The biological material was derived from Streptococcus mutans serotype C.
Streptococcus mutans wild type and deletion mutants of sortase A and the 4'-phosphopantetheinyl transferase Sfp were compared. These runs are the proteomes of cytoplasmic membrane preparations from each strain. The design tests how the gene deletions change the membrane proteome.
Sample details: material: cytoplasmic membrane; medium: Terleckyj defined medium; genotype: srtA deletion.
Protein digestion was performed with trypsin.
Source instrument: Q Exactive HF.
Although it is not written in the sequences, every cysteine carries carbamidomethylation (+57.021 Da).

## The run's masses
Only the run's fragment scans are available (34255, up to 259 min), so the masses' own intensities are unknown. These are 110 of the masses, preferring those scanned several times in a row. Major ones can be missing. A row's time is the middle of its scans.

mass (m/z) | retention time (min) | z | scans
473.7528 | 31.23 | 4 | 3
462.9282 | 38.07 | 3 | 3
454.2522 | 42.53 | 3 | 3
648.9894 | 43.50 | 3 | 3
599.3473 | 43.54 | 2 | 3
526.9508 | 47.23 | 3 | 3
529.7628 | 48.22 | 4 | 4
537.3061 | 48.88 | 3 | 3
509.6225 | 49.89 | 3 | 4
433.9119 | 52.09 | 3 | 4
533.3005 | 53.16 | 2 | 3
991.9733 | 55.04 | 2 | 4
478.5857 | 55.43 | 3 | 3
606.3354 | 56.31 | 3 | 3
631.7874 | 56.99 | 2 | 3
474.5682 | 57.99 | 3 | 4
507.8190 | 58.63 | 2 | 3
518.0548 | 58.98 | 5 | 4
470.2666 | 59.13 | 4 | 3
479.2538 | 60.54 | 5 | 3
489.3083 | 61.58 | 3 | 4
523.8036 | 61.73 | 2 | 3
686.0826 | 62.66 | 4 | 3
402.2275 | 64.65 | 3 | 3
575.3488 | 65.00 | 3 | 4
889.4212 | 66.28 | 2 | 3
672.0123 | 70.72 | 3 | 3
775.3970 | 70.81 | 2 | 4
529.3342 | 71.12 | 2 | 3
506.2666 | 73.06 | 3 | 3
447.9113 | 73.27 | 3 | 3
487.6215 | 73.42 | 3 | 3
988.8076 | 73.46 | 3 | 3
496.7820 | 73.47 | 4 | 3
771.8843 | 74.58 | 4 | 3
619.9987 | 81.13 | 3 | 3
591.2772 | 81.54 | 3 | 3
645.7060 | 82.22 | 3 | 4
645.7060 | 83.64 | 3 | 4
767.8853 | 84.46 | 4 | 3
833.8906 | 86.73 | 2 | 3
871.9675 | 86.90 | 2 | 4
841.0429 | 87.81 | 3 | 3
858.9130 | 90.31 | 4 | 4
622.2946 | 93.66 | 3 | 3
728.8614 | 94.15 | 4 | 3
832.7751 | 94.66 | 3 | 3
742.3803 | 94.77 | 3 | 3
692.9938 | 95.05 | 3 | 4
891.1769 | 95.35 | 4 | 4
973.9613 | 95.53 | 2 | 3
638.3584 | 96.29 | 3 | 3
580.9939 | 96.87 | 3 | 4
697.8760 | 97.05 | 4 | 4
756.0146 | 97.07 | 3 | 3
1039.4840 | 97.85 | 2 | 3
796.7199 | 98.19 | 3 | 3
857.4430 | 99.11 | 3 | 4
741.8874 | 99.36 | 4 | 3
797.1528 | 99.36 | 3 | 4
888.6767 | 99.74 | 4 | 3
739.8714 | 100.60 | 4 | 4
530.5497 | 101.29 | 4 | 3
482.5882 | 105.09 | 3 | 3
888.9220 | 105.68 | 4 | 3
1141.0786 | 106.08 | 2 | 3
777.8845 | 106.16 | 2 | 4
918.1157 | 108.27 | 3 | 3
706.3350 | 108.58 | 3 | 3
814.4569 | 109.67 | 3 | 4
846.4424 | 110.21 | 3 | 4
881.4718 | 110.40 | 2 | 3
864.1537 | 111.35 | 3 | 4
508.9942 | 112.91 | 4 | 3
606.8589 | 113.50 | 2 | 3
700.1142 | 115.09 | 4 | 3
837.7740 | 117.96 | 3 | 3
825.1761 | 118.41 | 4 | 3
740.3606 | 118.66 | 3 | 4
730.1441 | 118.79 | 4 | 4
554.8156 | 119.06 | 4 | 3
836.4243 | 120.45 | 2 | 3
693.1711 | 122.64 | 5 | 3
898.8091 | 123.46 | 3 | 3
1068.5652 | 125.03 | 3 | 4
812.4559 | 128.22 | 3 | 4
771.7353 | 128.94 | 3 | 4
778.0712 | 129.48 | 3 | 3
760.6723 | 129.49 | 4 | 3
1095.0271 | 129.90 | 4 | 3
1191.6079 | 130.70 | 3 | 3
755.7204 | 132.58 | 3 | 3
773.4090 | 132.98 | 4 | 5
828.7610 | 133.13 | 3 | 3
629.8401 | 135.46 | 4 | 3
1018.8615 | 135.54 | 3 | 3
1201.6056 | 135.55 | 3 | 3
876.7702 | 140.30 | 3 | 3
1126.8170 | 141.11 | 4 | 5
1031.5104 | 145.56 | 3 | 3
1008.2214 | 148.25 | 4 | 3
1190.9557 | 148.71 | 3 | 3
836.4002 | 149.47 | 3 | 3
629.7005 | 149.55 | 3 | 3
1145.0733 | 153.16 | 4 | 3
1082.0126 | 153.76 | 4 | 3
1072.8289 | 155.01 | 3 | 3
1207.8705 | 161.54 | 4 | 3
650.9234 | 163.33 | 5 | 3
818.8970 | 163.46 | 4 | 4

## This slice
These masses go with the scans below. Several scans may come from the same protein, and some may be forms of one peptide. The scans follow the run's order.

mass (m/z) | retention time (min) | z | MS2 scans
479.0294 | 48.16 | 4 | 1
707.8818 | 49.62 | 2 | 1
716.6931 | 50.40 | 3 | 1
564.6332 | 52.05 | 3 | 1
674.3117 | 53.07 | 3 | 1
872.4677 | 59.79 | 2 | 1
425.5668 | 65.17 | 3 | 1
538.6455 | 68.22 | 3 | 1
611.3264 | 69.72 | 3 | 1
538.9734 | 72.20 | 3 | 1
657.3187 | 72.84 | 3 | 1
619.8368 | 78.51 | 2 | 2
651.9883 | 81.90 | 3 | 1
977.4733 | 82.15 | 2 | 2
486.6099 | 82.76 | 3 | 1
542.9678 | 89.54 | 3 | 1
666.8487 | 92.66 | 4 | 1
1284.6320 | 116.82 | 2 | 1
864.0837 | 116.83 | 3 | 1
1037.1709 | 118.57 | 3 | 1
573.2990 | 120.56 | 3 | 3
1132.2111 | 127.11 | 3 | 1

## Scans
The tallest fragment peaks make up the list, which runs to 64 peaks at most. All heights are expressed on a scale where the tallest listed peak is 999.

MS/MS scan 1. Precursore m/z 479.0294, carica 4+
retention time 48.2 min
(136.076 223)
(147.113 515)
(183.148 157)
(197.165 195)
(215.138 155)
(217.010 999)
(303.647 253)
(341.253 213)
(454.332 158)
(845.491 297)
Labelled peaks: 147.11 is y1 | 341.25 is b3 | 454.33 is b4
Likeliest peptide: KIVLENEIETQKELVK
ID confidence: tentative, 60%
Other contenders: none found

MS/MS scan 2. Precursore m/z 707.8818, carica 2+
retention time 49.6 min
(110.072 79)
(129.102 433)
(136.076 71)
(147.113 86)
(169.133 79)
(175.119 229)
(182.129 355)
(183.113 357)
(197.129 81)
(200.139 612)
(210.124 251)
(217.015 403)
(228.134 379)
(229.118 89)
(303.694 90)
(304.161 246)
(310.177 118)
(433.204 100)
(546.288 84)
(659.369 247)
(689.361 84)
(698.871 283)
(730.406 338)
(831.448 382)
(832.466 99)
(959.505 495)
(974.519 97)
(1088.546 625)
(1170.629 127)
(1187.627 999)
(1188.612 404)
Labelled peaks: 175.12 is y1 | 200.14 is a2 | 210.12 is b2-H2O | 228.13 is b2 | 229.12 is int(VE) | 304.16 is y2 | 310.18 is b3-NH3 | 433.20 is y3 | 546.29 is y4 | 659.37 is y5 | 698.87 is p-H2O²⁺ | 730.41 is y6 | 831.45 is y7 | 959.51 is y8 | 1088.55 is y9 | 1187.63 is y10
Likeliest peptide: QVVEQTALLEER
ID confidence: confident, 99%
Other contenders: none found

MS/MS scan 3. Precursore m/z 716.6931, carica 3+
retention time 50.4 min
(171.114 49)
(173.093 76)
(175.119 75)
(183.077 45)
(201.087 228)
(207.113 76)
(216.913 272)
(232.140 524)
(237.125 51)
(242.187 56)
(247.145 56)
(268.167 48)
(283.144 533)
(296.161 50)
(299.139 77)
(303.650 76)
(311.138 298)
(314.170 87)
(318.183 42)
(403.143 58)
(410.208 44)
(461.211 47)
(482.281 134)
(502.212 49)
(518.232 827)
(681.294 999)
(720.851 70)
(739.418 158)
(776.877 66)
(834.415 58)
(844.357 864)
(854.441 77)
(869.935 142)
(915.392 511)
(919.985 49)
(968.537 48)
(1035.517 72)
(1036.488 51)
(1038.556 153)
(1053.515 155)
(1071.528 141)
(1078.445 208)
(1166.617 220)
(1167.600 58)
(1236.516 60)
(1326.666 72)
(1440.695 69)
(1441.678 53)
Labelled peaks: 175.12 is y1 | 283.14 is a2 | 311.14 is b2 | 410.21 is b3 | 482.28 is y4 | 720.85 is y13²⁺ | 739.42 is y6 | 834.42 is y15²⁺ | 854.44 is y7 | 869.94 is y16²⁺ | 1038.56 is y9 | 1166.62 is y11 | 1326.67 is y12 | 1440.70 is y13
Likeliest peptide: YFVAVQNCGAALDKEGHLR
ID confidence: confident, 99%
Other contenders: none found
Likely co-fragmented peptide: EAILKNEDGTYAYYGNDGR (3+, m/z 717.00): 201.09 is b2 | 232.14 is y2 | 314.17 is b3 | 461.21 is y4 | 518.23 is y5 | 681.29 is y6 | 844.36 is y7 | 915.39 is y8 | 1071.53 is b10 | 1236.52 is y11

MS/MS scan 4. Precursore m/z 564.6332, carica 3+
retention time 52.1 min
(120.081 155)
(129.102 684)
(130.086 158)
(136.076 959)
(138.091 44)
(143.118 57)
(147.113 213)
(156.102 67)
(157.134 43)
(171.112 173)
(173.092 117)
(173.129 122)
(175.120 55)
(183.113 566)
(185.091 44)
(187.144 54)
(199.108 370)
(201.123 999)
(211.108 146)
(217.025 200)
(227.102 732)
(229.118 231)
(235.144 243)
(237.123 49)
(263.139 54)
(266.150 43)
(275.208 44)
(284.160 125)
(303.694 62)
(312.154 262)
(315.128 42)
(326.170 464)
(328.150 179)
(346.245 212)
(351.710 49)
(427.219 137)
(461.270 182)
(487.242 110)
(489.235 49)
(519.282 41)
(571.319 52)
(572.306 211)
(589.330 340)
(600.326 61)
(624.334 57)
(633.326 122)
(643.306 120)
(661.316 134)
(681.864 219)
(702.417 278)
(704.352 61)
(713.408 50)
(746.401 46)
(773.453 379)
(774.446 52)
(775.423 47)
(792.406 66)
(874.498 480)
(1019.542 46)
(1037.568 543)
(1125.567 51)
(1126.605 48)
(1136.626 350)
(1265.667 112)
Labelled peaks: 129.10 is y1-H2O | 130.09 is y1-NH3 | 136.08 is immonium Y | 147.11 is y1 | 171.11 is int(TP-CO) | 173.09 is int(TA) | 199.11 is int(TP) | 201.12 is a2 | 211.11 is b2-H2O | 227.10 is int(PE) | 229.12 is b2 | 235.14 is int(VY-CO) | 263.14 is int(VY) | 275.21 is y2 | 312.15 is b3-H2O | 315.13 is int(QDA) | 326.17 is int(PEV) | 328.15 is int(TPE) | 346.25 is y3 | 351.71 is y6²⁺ | 427.22 is b4 | 461.27 is y4 | 489.24 is int(PEVY) | 519.28 is y9²⁺ | 571.32 is y5-H2O | 572.31 is y5-NH3 | 589.33 is y5 | 624.33 is y11-H2O²⁺ | 661.32 is int(PEVYTA) | 681.86 is y12²⁺ | 702.42 is y6 | 773.45 is y7 | 874.50 is y8 | 1019.54 is y9-H2O | 1037.57 is y9 | 1136.63 is y10 | 1265.67 is y11
Likeliest peptide: EVTPEVYTAIQDAKK
ID confidence: confident, 99%
Other contenders: none found

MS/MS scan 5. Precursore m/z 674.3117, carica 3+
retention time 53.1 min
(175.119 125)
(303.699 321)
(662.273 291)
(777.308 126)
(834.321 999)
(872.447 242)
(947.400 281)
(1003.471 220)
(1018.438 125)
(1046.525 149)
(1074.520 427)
Labelled peaks: 175.12 is y1 | 662.27 is y5 | 777.31 is y6 | 834.32 is y7 | 872.45 is b8 | 947.40 is y8 | 1003.47 is b9 | 1018.44 is y9 | 1046.53 is a10 | 1074.52 is b10
Likeliest peptide: LGLSRDETMAIGDEENDR
ID confidence: fairly confident, 90%
Other contenders: none found

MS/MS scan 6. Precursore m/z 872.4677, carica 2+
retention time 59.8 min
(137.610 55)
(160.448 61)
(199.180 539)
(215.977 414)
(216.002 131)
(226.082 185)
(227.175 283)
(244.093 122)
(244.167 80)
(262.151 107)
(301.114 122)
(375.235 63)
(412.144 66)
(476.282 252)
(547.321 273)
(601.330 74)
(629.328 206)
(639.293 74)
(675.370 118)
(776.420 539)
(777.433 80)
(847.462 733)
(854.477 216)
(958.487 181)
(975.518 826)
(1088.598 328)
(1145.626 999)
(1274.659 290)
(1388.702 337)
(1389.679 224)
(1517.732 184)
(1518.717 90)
Labelled peaks: 199.18 is a2 | 226.08 is int(EN-H2O) | 227.18 is b2 | 244.09 is int(EN) | 262.15 is y2 | 301.11 is int(NEG) | 375.24 is y3 | 476.28 is y4 | 547.32 is y5 | 629.33 is y12-NH3²⁺ | 639.29 is b6-NH3 | 675.37 is y6 | 776.42 is y7 | 847.46 is y8 | 958.49 is y9-NH3 | 975.52 is y9 | 1088.60 is y10 | 1145.63 is y11 | 1274.66 is y12 | 1388.70 is y13 | 1517.73 is y14
Likeliest peptide: LLENEGLQATQATISR
ID confidence: confident, 99%
Other contenders: none found

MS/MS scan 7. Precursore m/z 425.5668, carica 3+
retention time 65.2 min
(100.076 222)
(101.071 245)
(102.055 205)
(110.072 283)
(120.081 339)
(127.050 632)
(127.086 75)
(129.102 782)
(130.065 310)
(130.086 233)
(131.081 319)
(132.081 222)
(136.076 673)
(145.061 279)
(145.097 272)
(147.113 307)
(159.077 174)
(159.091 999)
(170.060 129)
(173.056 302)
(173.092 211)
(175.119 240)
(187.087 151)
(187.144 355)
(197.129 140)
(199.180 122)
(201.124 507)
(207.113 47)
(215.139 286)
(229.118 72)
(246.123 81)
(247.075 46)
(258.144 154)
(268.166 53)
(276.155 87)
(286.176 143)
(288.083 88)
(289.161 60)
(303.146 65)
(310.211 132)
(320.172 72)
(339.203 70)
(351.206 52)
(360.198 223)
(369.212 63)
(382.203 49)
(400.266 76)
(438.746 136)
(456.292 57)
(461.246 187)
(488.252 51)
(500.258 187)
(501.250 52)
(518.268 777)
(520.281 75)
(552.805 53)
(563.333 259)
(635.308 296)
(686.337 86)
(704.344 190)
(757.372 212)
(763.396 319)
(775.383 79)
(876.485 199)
Labelled peaks: 145.10 is a2 | 159.09 is immonium W | 173.09 is b2 | 175.12 is y1 | 268.17 is b3-H2O | 286.18 is b3 | 289.16 is y2 | 360.20 is y3 | 369.21 is b4-H2O | 461.25 is y4 | 500.26 is y5-H2O | 518.27 is y5 | 686.34 is y6-H2O | 704.34 is y6 | 757.37 is y7-H2O | 775.38 is y7
Likeliest peptide: ATLTLAWGTANR
ID confidence: confident, 99%
Other contenders: none found
Likely co-fragmented peptide: GDDILKDMIEK (3+, m/z 426.22): 147.11 is y1 | 173.06 is b2 | 276.16 is y2 | 288.08 is b3 | 520.28 is y4 | 635.31 is y5 | 763.40 is y6 | 876.49 is y7

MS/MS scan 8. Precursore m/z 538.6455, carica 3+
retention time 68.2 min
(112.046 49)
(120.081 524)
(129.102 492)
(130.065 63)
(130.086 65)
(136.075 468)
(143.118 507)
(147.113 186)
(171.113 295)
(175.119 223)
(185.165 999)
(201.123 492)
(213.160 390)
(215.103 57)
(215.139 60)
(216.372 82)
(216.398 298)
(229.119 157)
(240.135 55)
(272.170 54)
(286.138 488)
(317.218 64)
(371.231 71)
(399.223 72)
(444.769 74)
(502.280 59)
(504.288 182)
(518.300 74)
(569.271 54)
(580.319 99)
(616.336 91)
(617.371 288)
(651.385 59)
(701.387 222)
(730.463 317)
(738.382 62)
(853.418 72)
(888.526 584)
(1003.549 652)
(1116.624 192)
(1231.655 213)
Labelled peaks: 143.12 is int(VA-CO) | 171.11 is int(VA) | 175.12 is y1 | 185.17 is a2 | 201.12 is int(DI-CO) | 213.16 is b2 | 215.10 is int(VD) | 215.14 is int(TL) | 229.12 is int(DI) | 286.14 is int(AVD) | 399.22 is int(AVDI) | 444.77 is y8²⁺ | 502.28 is y9²⁺ | 504.29 is y4 | 616.34 is y11²⁺ | 617.37 is y5 | 701.39 is y13²⁺ | 730.46 is y6 | 888.53 is y8 | 1003.55 is y9 | 1116.62 is y10 | 1231.66 is y11
Likeliest peptide: LVAVDIDGTLLNSKR
ID confidence: confident, 99%
Other contenders: none found

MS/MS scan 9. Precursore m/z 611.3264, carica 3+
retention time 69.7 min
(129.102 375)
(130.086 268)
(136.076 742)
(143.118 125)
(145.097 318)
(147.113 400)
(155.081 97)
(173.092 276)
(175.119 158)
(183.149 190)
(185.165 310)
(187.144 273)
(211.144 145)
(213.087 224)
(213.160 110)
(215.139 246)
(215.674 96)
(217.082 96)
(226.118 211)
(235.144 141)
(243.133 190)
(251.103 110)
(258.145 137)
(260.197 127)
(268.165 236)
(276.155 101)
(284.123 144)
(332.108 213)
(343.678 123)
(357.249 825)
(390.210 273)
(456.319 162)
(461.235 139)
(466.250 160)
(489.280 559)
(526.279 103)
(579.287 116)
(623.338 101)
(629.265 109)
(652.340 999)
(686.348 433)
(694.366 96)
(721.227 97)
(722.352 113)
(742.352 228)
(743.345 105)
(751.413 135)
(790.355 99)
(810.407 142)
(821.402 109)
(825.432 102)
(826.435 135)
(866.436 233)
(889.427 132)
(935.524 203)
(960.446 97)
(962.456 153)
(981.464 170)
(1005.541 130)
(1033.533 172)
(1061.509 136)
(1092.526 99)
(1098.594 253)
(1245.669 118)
Labelled peaks: 129.10 is y1-H2O | 130.09 is y1-NH3 | 136.08 is immonium Y | 145.10 is a2 | 147.11 is y1 | 155.08 is b2-H2O | 173.09 is b2 | 260.20 is y2 | 268.17 is b3-H2O | 357.25 is y3 | 456.32 is y4 | 623.34 is y10²⁺ | 935.52 is y8 | 1098.59 is y9 | 1245.67 is y10
Likeliest peptide: ATIETAFYENHVVPLK
ID confidence: confident, 99%
Other contenders: none found

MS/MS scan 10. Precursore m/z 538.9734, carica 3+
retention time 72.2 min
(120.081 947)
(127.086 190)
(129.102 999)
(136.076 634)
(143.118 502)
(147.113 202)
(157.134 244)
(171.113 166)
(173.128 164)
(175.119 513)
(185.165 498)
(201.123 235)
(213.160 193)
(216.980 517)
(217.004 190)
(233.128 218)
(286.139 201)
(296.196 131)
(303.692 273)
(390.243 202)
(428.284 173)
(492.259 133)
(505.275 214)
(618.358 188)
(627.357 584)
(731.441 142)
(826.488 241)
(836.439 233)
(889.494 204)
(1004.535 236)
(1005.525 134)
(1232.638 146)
Compared with scan 8, this peptide measures about 0.98 Da heavier. Shared peaks include that scan's b2 and y1. Shifted by that mass: scan 8's y4 to 505.28, y5 to 618.36, y6 to 731.44, y8 to 889.49, y9 to 1004.54.
Labelled peaks: 175.12 is y1 | 185.17 is a2 | 213.16 is b2 | 286.14 is int(AVD) | 390.24 is y3 | 505.28 is y4 | 618.36 is y5 | 731.44 is y6 | 889.49 is y8 | 1004.54 is y9 | 1232.64 is y11
Likeliest peptide: LVAVDIDGTLLN[+0.9840]SKR
ID confidence: confident, 99%
Other contenders: none found

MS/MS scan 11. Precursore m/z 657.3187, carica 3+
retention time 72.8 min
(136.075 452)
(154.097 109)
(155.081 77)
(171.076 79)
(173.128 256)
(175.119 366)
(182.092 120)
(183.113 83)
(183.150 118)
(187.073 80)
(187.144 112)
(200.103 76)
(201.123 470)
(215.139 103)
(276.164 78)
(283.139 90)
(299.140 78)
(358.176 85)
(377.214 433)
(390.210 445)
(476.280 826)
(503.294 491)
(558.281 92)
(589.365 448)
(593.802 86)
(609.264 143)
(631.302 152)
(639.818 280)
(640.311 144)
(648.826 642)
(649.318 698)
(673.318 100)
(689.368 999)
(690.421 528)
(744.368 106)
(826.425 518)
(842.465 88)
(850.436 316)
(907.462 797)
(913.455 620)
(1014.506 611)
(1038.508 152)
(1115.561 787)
Labelled peaks: 173.13 is a2 | 175.12 is y1 | 183.11 is b2-H2O | 187.14 is int(TL-CO) | 201.12 is b2 | 215.14 is int(TL) | 276.16 is y2 | 358.18 is int(PIM[+15.9949]) | 377.21 is y3 | 476.28 is y4 | 589.37 is y5 | 640.31 is y12-H2O²⁺ | 649.32 is y12²⁺ | 673.32 is b6 | 690.42 is y6 | 744.37 is b7 | 850.44 is y7 | 907.46 is y8 | 1038.51 is y9
Likeliest peptide: VTDPIM[+15.9949]ASTMGCTLVTTR
ID confidence: fairly confident, 95%
Other contenders: none found

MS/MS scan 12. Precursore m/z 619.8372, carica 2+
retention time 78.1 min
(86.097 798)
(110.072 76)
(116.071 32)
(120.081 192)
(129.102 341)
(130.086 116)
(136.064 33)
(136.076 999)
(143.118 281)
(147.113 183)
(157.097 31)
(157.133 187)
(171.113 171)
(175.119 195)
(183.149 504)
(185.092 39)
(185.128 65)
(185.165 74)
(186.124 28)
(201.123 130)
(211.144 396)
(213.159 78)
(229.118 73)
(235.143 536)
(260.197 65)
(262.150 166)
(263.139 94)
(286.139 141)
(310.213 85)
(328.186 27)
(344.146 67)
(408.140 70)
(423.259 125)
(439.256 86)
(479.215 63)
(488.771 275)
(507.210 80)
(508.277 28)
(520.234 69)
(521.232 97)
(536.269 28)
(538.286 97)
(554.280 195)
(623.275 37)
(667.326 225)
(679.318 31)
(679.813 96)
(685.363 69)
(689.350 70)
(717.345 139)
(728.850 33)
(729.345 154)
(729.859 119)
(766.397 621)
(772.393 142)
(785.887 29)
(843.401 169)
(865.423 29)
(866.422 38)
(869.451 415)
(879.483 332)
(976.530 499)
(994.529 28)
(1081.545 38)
Labelled peaks: 86.10 is immonium L/I | 129.10 is y1-H2O | 130.09 is y1-NH3 | 136.08 is immonium Y | 147.11 is y1 | 183.15 is int(PL-CO) | 185.17 is int(LV-CO) | 201.12 is int(VE-CO) | 211.14 is int(PL) | 213.16 is int(LV) | 229.12 is int(VE) | 235.14 is a2 | 260.20 is y2 | 263.14 is b2 | 310.21 is int(PLV) | 344.15 is int(VED) | 408.14 is int(EDY) | 423.26 is y3 | 439.26 is int(PLVE) | 488.77 is y8²⁺ | 507.21 is int(VEDY) | 538.29 is y4 | 554.28 is int(PLVED) | 667.33 is y5 | 717.35 is int(PLVEDY) | 766.40 is y6 | 879.48 is y7 | 976.53 is y8
Likeliest peptide: VYPLVEDYIK
ID confidence: confident, 99%
Other contenders: none found

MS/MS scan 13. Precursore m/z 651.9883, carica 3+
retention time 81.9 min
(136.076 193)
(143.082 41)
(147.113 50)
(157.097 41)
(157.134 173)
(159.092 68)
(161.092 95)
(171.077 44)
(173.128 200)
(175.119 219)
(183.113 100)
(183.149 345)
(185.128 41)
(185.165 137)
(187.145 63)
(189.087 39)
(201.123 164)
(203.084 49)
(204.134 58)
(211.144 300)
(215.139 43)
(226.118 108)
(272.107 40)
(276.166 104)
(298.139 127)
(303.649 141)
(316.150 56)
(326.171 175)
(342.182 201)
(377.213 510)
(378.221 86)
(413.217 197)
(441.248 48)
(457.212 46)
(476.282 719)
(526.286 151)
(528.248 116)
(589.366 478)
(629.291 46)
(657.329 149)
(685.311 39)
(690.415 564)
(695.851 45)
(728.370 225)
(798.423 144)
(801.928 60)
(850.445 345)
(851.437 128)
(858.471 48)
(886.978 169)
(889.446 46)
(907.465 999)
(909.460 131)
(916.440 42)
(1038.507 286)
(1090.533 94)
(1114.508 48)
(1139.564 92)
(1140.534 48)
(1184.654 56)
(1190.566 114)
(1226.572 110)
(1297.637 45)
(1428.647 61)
Compared with scan 11, the neutral mass is about 15.99 Da lighter. Recurring here: that scan's y2, y3, y4, y5, y6, y7, y8 and y9. Moved by the same mass: scan 11's b6 to 657.33, b7 to 728.37.
Labelled peaks: 161.09 is int(ST-CO) | 171.08 is int(ST-H2O) | 173.13 is a2 | 175.12 is y1 | 183.11 is b2-H2O | 183.15 is int(PI-CO) | 187.15 is int(TL-CO) | 189.09 is int(ST) | 201.12 is b2 | 203.08 is int(MA) | 211.14 is int(PI) | 215.14 is int(TL) | 276.17 is y2 | 298.14 is b3-H2O | 316.15 is b3 | 326.17 is int(DPI) | 342.18 is int(PIM) | 377.21 is y3 | 457.21 is int(DPIM) | 476.28 is y4 | 526.29 is b5 | 589.37 is y5 | 657.33 is b6 | 690.42 is y6 | 728.37 is b7 | 850.45 is y7 | 889.45 is y8-H2O | 907.47 is y8 | 916.44 is b9 | 1038.51 is y9 | 1139.56 is y10
Likeliest peptide: VTDPIMASTMGCTLVTTR
ID confidence: confident, 99%
Other contenders: none found

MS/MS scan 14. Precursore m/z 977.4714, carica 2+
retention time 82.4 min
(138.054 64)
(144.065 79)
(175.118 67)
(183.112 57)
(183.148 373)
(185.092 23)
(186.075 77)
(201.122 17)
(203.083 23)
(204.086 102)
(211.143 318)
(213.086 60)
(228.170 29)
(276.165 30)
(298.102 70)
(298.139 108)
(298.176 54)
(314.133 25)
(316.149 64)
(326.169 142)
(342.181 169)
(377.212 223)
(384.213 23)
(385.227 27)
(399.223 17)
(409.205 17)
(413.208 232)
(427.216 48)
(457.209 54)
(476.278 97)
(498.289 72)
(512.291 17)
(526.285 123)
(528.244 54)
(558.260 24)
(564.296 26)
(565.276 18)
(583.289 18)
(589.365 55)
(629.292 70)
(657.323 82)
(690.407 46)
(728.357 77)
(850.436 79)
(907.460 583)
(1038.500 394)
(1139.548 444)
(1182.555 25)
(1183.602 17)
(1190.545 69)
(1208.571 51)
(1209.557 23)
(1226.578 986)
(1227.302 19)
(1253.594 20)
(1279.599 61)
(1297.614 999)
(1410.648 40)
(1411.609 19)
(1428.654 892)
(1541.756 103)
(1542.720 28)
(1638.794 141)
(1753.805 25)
Same neutral mass as scan 13, in a different charge state and at about the same time. The peaks in common include scan 13's y3, y4, y5, y6, y7, y8, y9 and y10.
Labelled peaks: 175.12 is y1 | 183.11 is b2-H2O | 183.15 is int(PI-CO) | 185.09 is int(DP-CO) | 201.12 is b2 | 203.08 is int(MA) | 211.14 is int(PI) | 213.09 is int(DP) | 276.17 is y2 | 298.14 is b3-H2O | 314.13 is int(TDP) | 316.15 is b3 | 326.17 is int(DPI) | 342.18 is int(PIM) | 377.21 is y3 | 427.22 is int(TDPI) | 457.21 is int(DPIM) | 476.28 is y4 | 498.29 is a5 | 526.29 is b5 | 589.37 is y5 | 657.32 is b6 | 690.41 is y6 | 728.36 is b7 | 850.44 is y7 | 907.46 is y8 | 1038.50 is y9 | 1139.55 is y10 | 1208.57 is y11-H2O | 1209.56 is y11-NH3 | 1226.58 is y11 | 1279.60 is y12-H2O | 1297.61 is y12 | 1410.65 is y13-H2O | 1428.65 is y13 | 1638.79 is y15 | 1753.81 is y16
Likeliest peptide: VTDPIMASTMGCTLVTTR
ID confidence: confident, 99%
Other contenders: none found

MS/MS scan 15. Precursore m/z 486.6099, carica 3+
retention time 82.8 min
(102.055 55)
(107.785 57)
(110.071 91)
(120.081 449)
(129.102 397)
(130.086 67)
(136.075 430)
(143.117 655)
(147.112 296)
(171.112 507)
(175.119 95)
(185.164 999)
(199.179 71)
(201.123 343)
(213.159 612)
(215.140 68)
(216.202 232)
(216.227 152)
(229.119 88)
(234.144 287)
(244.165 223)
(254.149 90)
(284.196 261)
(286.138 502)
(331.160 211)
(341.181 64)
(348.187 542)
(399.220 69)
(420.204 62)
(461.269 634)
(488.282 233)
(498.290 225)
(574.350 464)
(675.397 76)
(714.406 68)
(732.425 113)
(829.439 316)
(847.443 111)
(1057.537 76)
Compared with scan 8, the neutral mass is about 156.11 Da lighter. Shared peaks include that scan's b2. Moved by the same mass: scan 8's y4 to 348.19 (y3 here), y5 to 461.27 (y4 here), y6 to 574.35 (y5 here), y8 to 732.43 (y7 here), y9 to 847.44 (y8 here).
Labelled peaks: 129.10 is y1-H2O | 130.09 is y1-NH3 | 143.12 is int(VA-CO) | 147.11 is y1 | 171.11 is int(VA) | 185.16 is a2 | 201.12 is int(DI-CO) | 213.16 is b2 | 215.14 is int(TL) | 229.12 is int(DI) | 234.14 is y2 | 284.20 is b3 | 286.14 is int(AVD) | 331.16 is y3-NH3 | 348.19 is y3 | 399.22 is int(AVDI) | 461.27 is y4 | 498.29 is b5 | 574.35 is y5 | 675.40 is y6 | 714.41 is y7-H2O | 732.43 is y7 | 829.44 is y8-H2O | 847.44 is y8
Likeliest peptide: LVAVDIDGTLLNSK
ID confidence: confident, 99%
Other contenders: none found

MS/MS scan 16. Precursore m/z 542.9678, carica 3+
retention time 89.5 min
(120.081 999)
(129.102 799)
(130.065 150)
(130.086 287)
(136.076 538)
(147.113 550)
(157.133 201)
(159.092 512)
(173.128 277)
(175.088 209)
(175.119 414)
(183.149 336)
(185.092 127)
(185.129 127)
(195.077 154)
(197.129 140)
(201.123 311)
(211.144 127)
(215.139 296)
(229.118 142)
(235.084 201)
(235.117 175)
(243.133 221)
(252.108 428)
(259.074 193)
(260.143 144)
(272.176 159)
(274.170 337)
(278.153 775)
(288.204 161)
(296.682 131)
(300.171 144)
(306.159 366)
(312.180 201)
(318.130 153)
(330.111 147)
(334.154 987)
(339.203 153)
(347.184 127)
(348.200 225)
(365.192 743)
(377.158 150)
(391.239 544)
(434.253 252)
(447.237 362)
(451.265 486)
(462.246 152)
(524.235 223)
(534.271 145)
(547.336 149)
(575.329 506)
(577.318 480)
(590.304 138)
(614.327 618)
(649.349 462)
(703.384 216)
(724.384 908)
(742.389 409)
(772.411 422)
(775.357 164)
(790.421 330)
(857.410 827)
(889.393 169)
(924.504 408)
Labelled peaks: 120.08 is immonium F | 129.10 is y1-H2O | 130.09 is y1-NH3 | 147.11 is y1 | 159.09 is immonium W | 260.14 is y2-H2O | 278.15 is y2 | 339.20 is int(PIQ) | 347.18 is b3-H2O | 348.20 is int(HPI) | 365.19 is b3 | 391.24 is y3 | 434.25 is a4 | 447.24 is int(IFW) | 462.25 is b4 | 534.27 is int(SIFW) | 547.34 is a5 | 575.33 is b5 | 577.32 is y4 | 703.38 is b6 | 724.38 is y5 | 772.41 is b7-H2O | 790.42 is b7 | 924.50 is y7
Likeliest peptide: INHPIQSIFWIMK
ID confidence: confident, 99%
Other contenders: none found
Likely co-fragmented peptide: ELTTDLVDQYYIR (3+, m/z 543.61): 175.12 is y1 | 243.13 is b2 | 288.20 is y2 | 451.27 is y3 | 614.33 is y4 | 742.39 is y5 | 857.41 is y6

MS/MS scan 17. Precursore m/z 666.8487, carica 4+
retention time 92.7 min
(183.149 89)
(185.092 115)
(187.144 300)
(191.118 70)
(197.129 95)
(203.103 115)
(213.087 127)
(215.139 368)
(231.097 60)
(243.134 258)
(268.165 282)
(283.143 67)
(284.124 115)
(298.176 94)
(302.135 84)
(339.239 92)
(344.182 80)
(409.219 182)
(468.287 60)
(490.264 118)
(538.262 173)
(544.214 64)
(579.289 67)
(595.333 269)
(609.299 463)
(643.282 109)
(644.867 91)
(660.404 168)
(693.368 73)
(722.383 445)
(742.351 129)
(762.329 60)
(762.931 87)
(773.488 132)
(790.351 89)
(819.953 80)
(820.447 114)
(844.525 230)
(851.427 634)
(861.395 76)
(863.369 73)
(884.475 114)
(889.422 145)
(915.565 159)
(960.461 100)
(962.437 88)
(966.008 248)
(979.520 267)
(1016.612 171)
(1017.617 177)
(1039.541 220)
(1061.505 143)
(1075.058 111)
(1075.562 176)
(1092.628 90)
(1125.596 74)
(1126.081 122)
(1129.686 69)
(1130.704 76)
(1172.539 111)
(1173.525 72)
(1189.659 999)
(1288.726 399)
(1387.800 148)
Relative to scan 9, this peptide measures about 832.41 Da heavier. Shifted by that mass, divided by the ion's charge: scan 9's y1 to 979.52 (y8 here), y3 to 1189.66 (y10 here), y4 to 1288.73 (y11 here), y10²⁺ to 1039.54 (y17²⁺ here).
Labelled peaks: 187.14 is int(TI-CO) | 197.13 is int(VP) | 213.09 is int(ET-H2O) | 215.14 is int(TI) | 231.10 is int(ET) | 243.13 is int(IE) | 268.17 is b3-H2O | 284.12 is int(ETA-H2O) | 302.14 is int(ETA) | 339.24 is int(PLK) | 344.18 is int(TIE) | 409.22 is y3 | 490.26 is y8²⁺ | 538.26 is y4 | 544.21 is int(YENH) | 595.33 is y10²⁺ | 609.30 is y5 | 644.87 is y11²⁺ | 693.37 is y17³⁺ | 722.38 is y6 | 762.93 is y13²⁺ | 819.95 is y14²⁺ | 851.43 is y7 | 884.48 is y15²⁺ | 966.01 is y16²⁺ | 979.52 is y8 | 1039.54 is y17²⁺ | 1075.06 is y18²⁺ | 1075.56 is y18²⁺+i | 1189.66 is y10 | 1288.73 is y11 | 1387.80 is y12
Likeliest peptide: ATIETAFYENHVVPLKELAEAYR
ID confidence: confident, 99%
Other contenders: none found
Likely co-fragmented peptide: TTLTAAITTVLAR (2+, m/z 666.40): 203.10 is b2 | 660.40 is y6 | 773.49 is y7 | 844.53 is y8 | 915.57 is y9 | 1016.61 is y10

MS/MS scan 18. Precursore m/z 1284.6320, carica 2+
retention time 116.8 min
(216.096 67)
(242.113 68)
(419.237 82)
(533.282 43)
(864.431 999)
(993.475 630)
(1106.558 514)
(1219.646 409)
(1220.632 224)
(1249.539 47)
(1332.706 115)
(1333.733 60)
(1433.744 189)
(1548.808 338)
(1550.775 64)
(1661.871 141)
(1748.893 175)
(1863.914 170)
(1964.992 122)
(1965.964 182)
Labelled peaks: 216.10 is int(NT) | 242.11 is b3-H2O | 419.24 is y3 | 533.28 is y4 | 864.43 is y7 | 993.48 is y8 | 1106.56 is y9 | 1219.65 is y10 | 1332.71 is y11 | 1433.74 is y12 | 1548.81 is y13 | 1661.87 is y14 | 1748.89 is y15 | 1863.91 is y16 | 1964.99 is y17
Likeliest peptide: STAENTTDSLDTLIIEPYANPFR
ID confidence: confident, 99%
Other contenders: none found

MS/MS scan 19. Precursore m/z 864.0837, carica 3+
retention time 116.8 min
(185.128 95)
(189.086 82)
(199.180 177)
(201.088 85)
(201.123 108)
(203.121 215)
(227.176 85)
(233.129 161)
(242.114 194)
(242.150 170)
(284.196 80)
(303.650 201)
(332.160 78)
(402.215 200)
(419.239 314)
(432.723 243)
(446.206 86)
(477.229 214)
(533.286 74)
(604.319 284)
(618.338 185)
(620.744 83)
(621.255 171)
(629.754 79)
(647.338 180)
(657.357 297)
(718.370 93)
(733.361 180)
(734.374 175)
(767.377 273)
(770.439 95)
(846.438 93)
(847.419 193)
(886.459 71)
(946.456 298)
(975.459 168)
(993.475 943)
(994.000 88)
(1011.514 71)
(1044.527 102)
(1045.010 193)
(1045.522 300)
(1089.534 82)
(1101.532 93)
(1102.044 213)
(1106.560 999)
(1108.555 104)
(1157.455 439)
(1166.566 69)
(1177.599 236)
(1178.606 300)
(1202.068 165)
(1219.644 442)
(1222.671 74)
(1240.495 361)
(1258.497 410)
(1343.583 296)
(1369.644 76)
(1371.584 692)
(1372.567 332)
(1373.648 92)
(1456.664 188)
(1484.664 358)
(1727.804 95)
Against scan 18, this peptide measures about 21.98 Da heavier. Shared peaks include scan 18's y3, y4, y8, y9 and y10.
Labelled peaks: 189.09 is b2 | 199.18 is int(LI-CO) | 201.09 is int(AE) | 201.12 is int(SL) | 227.18 is int(LI) | 242.11 is b3-H2O | 332.16 is int(PYA) | 402.22 is y3-NH3 | 419.24 is y3 | 432.72 is y7²⁺ | 446.21 is int(PYAN) | 533.29 is y4 | 604.32 is y5 | 767.38 is y6 | 847.42 is y7-NH3 | 975.46 is y8-H2O | 993.48 is y8 | 994.00 is y17²⁺ | 1044.53 is y18²⁺ | 1089.53 is y9-NH3 | 1101.53 is y19²⁺ | 1106.56 is y9 | 1157.46 is b11 | 1219.64 is y10 | 1240.50 is b12-H2O | 1258.50 is b12 | 1343.58 is a13 | 1371.58 is b13 | 1484.66 is b14
Likeliest peptide: STAENTTDSLDTLIIEPYANPFR, carrying a sodium ion in place of a proton (+21.982 Da) at an undetermined site
ID confidence: fairly confident, 90%
Other contenders: none found

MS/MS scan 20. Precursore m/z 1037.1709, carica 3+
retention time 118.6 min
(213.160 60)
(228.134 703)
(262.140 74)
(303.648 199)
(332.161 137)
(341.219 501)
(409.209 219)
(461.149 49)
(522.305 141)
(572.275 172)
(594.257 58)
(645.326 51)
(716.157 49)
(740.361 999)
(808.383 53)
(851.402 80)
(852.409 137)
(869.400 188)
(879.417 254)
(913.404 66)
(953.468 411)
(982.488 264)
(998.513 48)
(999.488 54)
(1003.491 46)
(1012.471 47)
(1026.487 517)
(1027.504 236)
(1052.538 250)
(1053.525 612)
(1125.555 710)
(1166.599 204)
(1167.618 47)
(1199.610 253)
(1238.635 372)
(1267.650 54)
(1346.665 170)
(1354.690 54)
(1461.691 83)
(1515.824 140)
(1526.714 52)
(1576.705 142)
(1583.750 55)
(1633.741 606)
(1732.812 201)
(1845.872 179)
Labelled peaks: 213.16 is int(VL) | 262.14 is y2 | 332.16 is int(PAY) | 409.21 is y3 | 461.15 is int(SEED) | 572.28 is y4 | 594.26 is int(PAYFD) | 740.36 is y6 | 808.38 is b7 | 851.40 is y7-H2O | 869.40 is y7 | 879.42 is b8 | 982.49 is y8 | 1026.49 is b9 | 1053.53 is y9 | 1125.56 is b10 | 1166.60 is y10 | 1238.64 is b11 | 1267.65 is y11 | 1354.69 is y12 | 1526.71 is y14 | 1583.75 is b14
Likeliest peptide: IDVLHDDAFVISEEDGSTIALEPAYFDK
ID confidence: confident, 99%
Other contenders: none found

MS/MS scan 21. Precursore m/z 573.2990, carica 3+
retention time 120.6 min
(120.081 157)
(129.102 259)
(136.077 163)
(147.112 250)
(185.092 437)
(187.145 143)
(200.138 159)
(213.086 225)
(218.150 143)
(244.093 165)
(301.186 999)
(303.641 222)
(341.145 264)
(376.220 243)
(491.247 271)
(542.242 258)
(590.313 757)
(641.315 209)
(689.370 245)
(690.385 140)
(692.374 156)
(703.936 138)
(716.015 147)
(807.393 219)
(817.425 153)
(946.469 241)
Labelled peaks: 129.10 is y1-H2O | 147.11 is y1 | 200.14 is y2-H2O | 213.09 is b2-H2O | 218.15 is y2 | 301.19 is y3-H2O | 376.22 is y4 | 491.25 is y5 | 542.24 is b5-H2O | 590.31 is y6 | 641.32 is b6-H2O | 689.37 is y7 | 817.43 is y8 | 946.47 is y9
Likeliest peptide: ETTLDVIEQVVDGTAK
ID confidence: confident, 99%
Other contenders: none found

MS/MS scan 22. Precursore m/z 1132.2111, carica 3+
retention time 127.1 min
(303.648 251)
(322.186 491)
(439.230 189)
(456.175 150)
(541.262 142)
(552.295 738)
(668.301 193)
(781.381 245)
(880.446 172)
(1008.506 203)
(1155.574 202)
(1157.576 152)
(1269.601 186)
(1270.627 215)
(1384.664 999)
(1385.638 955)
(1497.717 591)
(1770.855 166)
Labelled peaks: 322.19 is b3 | 439.23 is y3 | 552.30 is b5 | 668.30 is y5 | 781.38 is y6 | 880.45 is y7 | 1008.51 is y8 | 1155.57 is y9 | 1269.60 is y10 | 1384.66 is y11 | 1497.72 is y12 | 1770.86 is y14
Likeliest peptide: AHLMVPQDDINNLYSWLN[+0.9840]NFQVLNDTYR
ID confidence: leaning, 75%
Other contenders: AHLMVPQDDINNLYSWLNN[+0.9840]FQVLNDTYR, doubtful, 10%
The doubt is over which residue is modified.

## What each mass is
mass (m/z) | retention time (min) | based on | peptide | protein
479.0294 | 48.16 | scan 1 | KIVLENEIETQKELVK (uncertain) | argR, if the peptide is right
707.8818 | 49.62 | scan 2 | QVVEQTALLEER | LysR family transcriptional regulator (A0AAX1K3G5)
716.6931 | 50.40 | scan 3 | YFVAVQNCGAALDKEGHLR | phosphoenolpyruvate carboxykinase (ATP) (A0AAX1K3W5)
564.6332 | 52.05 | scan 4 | EVTPEVYTAIQDAKK | Sugar-phosphatase (Q8DV06)
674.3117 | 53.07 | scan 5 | LGLSRDETMAIGDEENDR | Sugar-phosphatase (Q8DV06)
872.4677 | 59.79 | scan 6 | LLENEGLQATQATISR | a variant or close relative of argR
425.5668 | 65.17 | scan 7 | ATLTLAWGTANR | phosphoenolpyruvate carboxykinase (ATP) (A0AAX1K3W5)
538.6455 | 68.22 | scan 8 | LVAVDIDGTLLNSKR | Sugar-phosphatase (Q8DV06)
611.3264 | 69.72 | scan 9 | ATIETAFYENHVVPLK | phosphoenolpyruvate carboxykinase (ATP) (A0AAX1K3W5)
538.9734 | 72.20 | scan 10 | LVAVDIDGTLLN[+0.9840]SKR | Sugar-phosphatase (Q8DV06)
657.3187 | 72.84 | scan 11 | VTDPIM[+15.9949]ASTMGCTLVTTR | phosphoenolpyruvate carboxykinase (ATP) (A0AAX1K3W5)
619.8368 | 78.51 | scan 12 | VYPLVEDYIK | phosphoenolpyruvate carboxykinase (ATP) (A0AAX1K3W5)
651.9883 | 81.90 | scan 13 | VTDPIMASTMGCTLVTTR | phosphoenolpyruvate carboxykinase (ATP) (A0AAX1K3W5)
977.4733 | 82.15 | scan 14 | VTDPIMASTMGCTLVTTR | phosphoenolpyruvate carboxykinase (ATP) (A0AAX1K3W5)
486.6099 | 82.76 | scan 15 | LVAVDIDGTLLNSK | Sugar-phosphatase (Q8DV06)
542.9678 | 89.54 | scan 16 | INHPIQSIFWIMK | phosphoenolpyruvate carboxykinase (ATP) (A0AAX1K3W5)
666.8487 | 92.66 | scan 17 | ATIETAFYENHVVPLKELAEAYR | phosphoenolpyruvate carboxykinase (ATP) (A0AAX1K3W5)
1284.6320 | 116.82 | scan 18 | STAENTTDSLDTLIIEPYANPFR | phosphoenolpyruvate carboxykinase (ATP) (A0AAX1K3W5)
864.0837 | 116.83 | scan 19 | STAENTTDSLDTLIIEPYANPFR with a sodium ion in place of a proton (+21.982 Da); the site is not settled | phosphoenolpyruvate carboxykinase (ATP) (A0AAX1K3W5)
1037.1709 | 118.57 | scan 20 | IDVLHDDAFVISEEDGSTIALEPAYFDK | phosphoenolpyruvate carboxykinase (ATP) (A0AAX1K3W5)
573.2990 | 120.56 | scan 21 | ETTLDVIEQVVDGTAK | phosphoenolpyruvate carboxykinase (ATP) (A0AAX1K3W5)
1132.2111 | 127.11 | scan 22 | AHLMVPQDDINNLYSWLN[+0.9840]NFQVLNDTYR (site uncertain) | phosphoenolpyruvate carboxykinase (ATP) (A0AAX1K3W5)

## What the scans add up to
- Scans 3, 7, 9, 11, 12, 13, 14, 16, 17, 18, 19, 20, 21 and 22: 11 peptides of phosphoenolpyruvate carboxykinase (ATP) (IGS65_001645, A0AAX1K3W5). These scans cover residues 24-46, 137-164, 219-230, 277-304, 317-335, 362-374, 384-434 and 461-476 of its 546 residues.
- Scans 4, 5, 8, 10 and 15: 4 peptides of Sugar-phosphatase (SMU_718c, Q8DV06). These scans cover residues 5-34 and 207-224 of its 269 residues.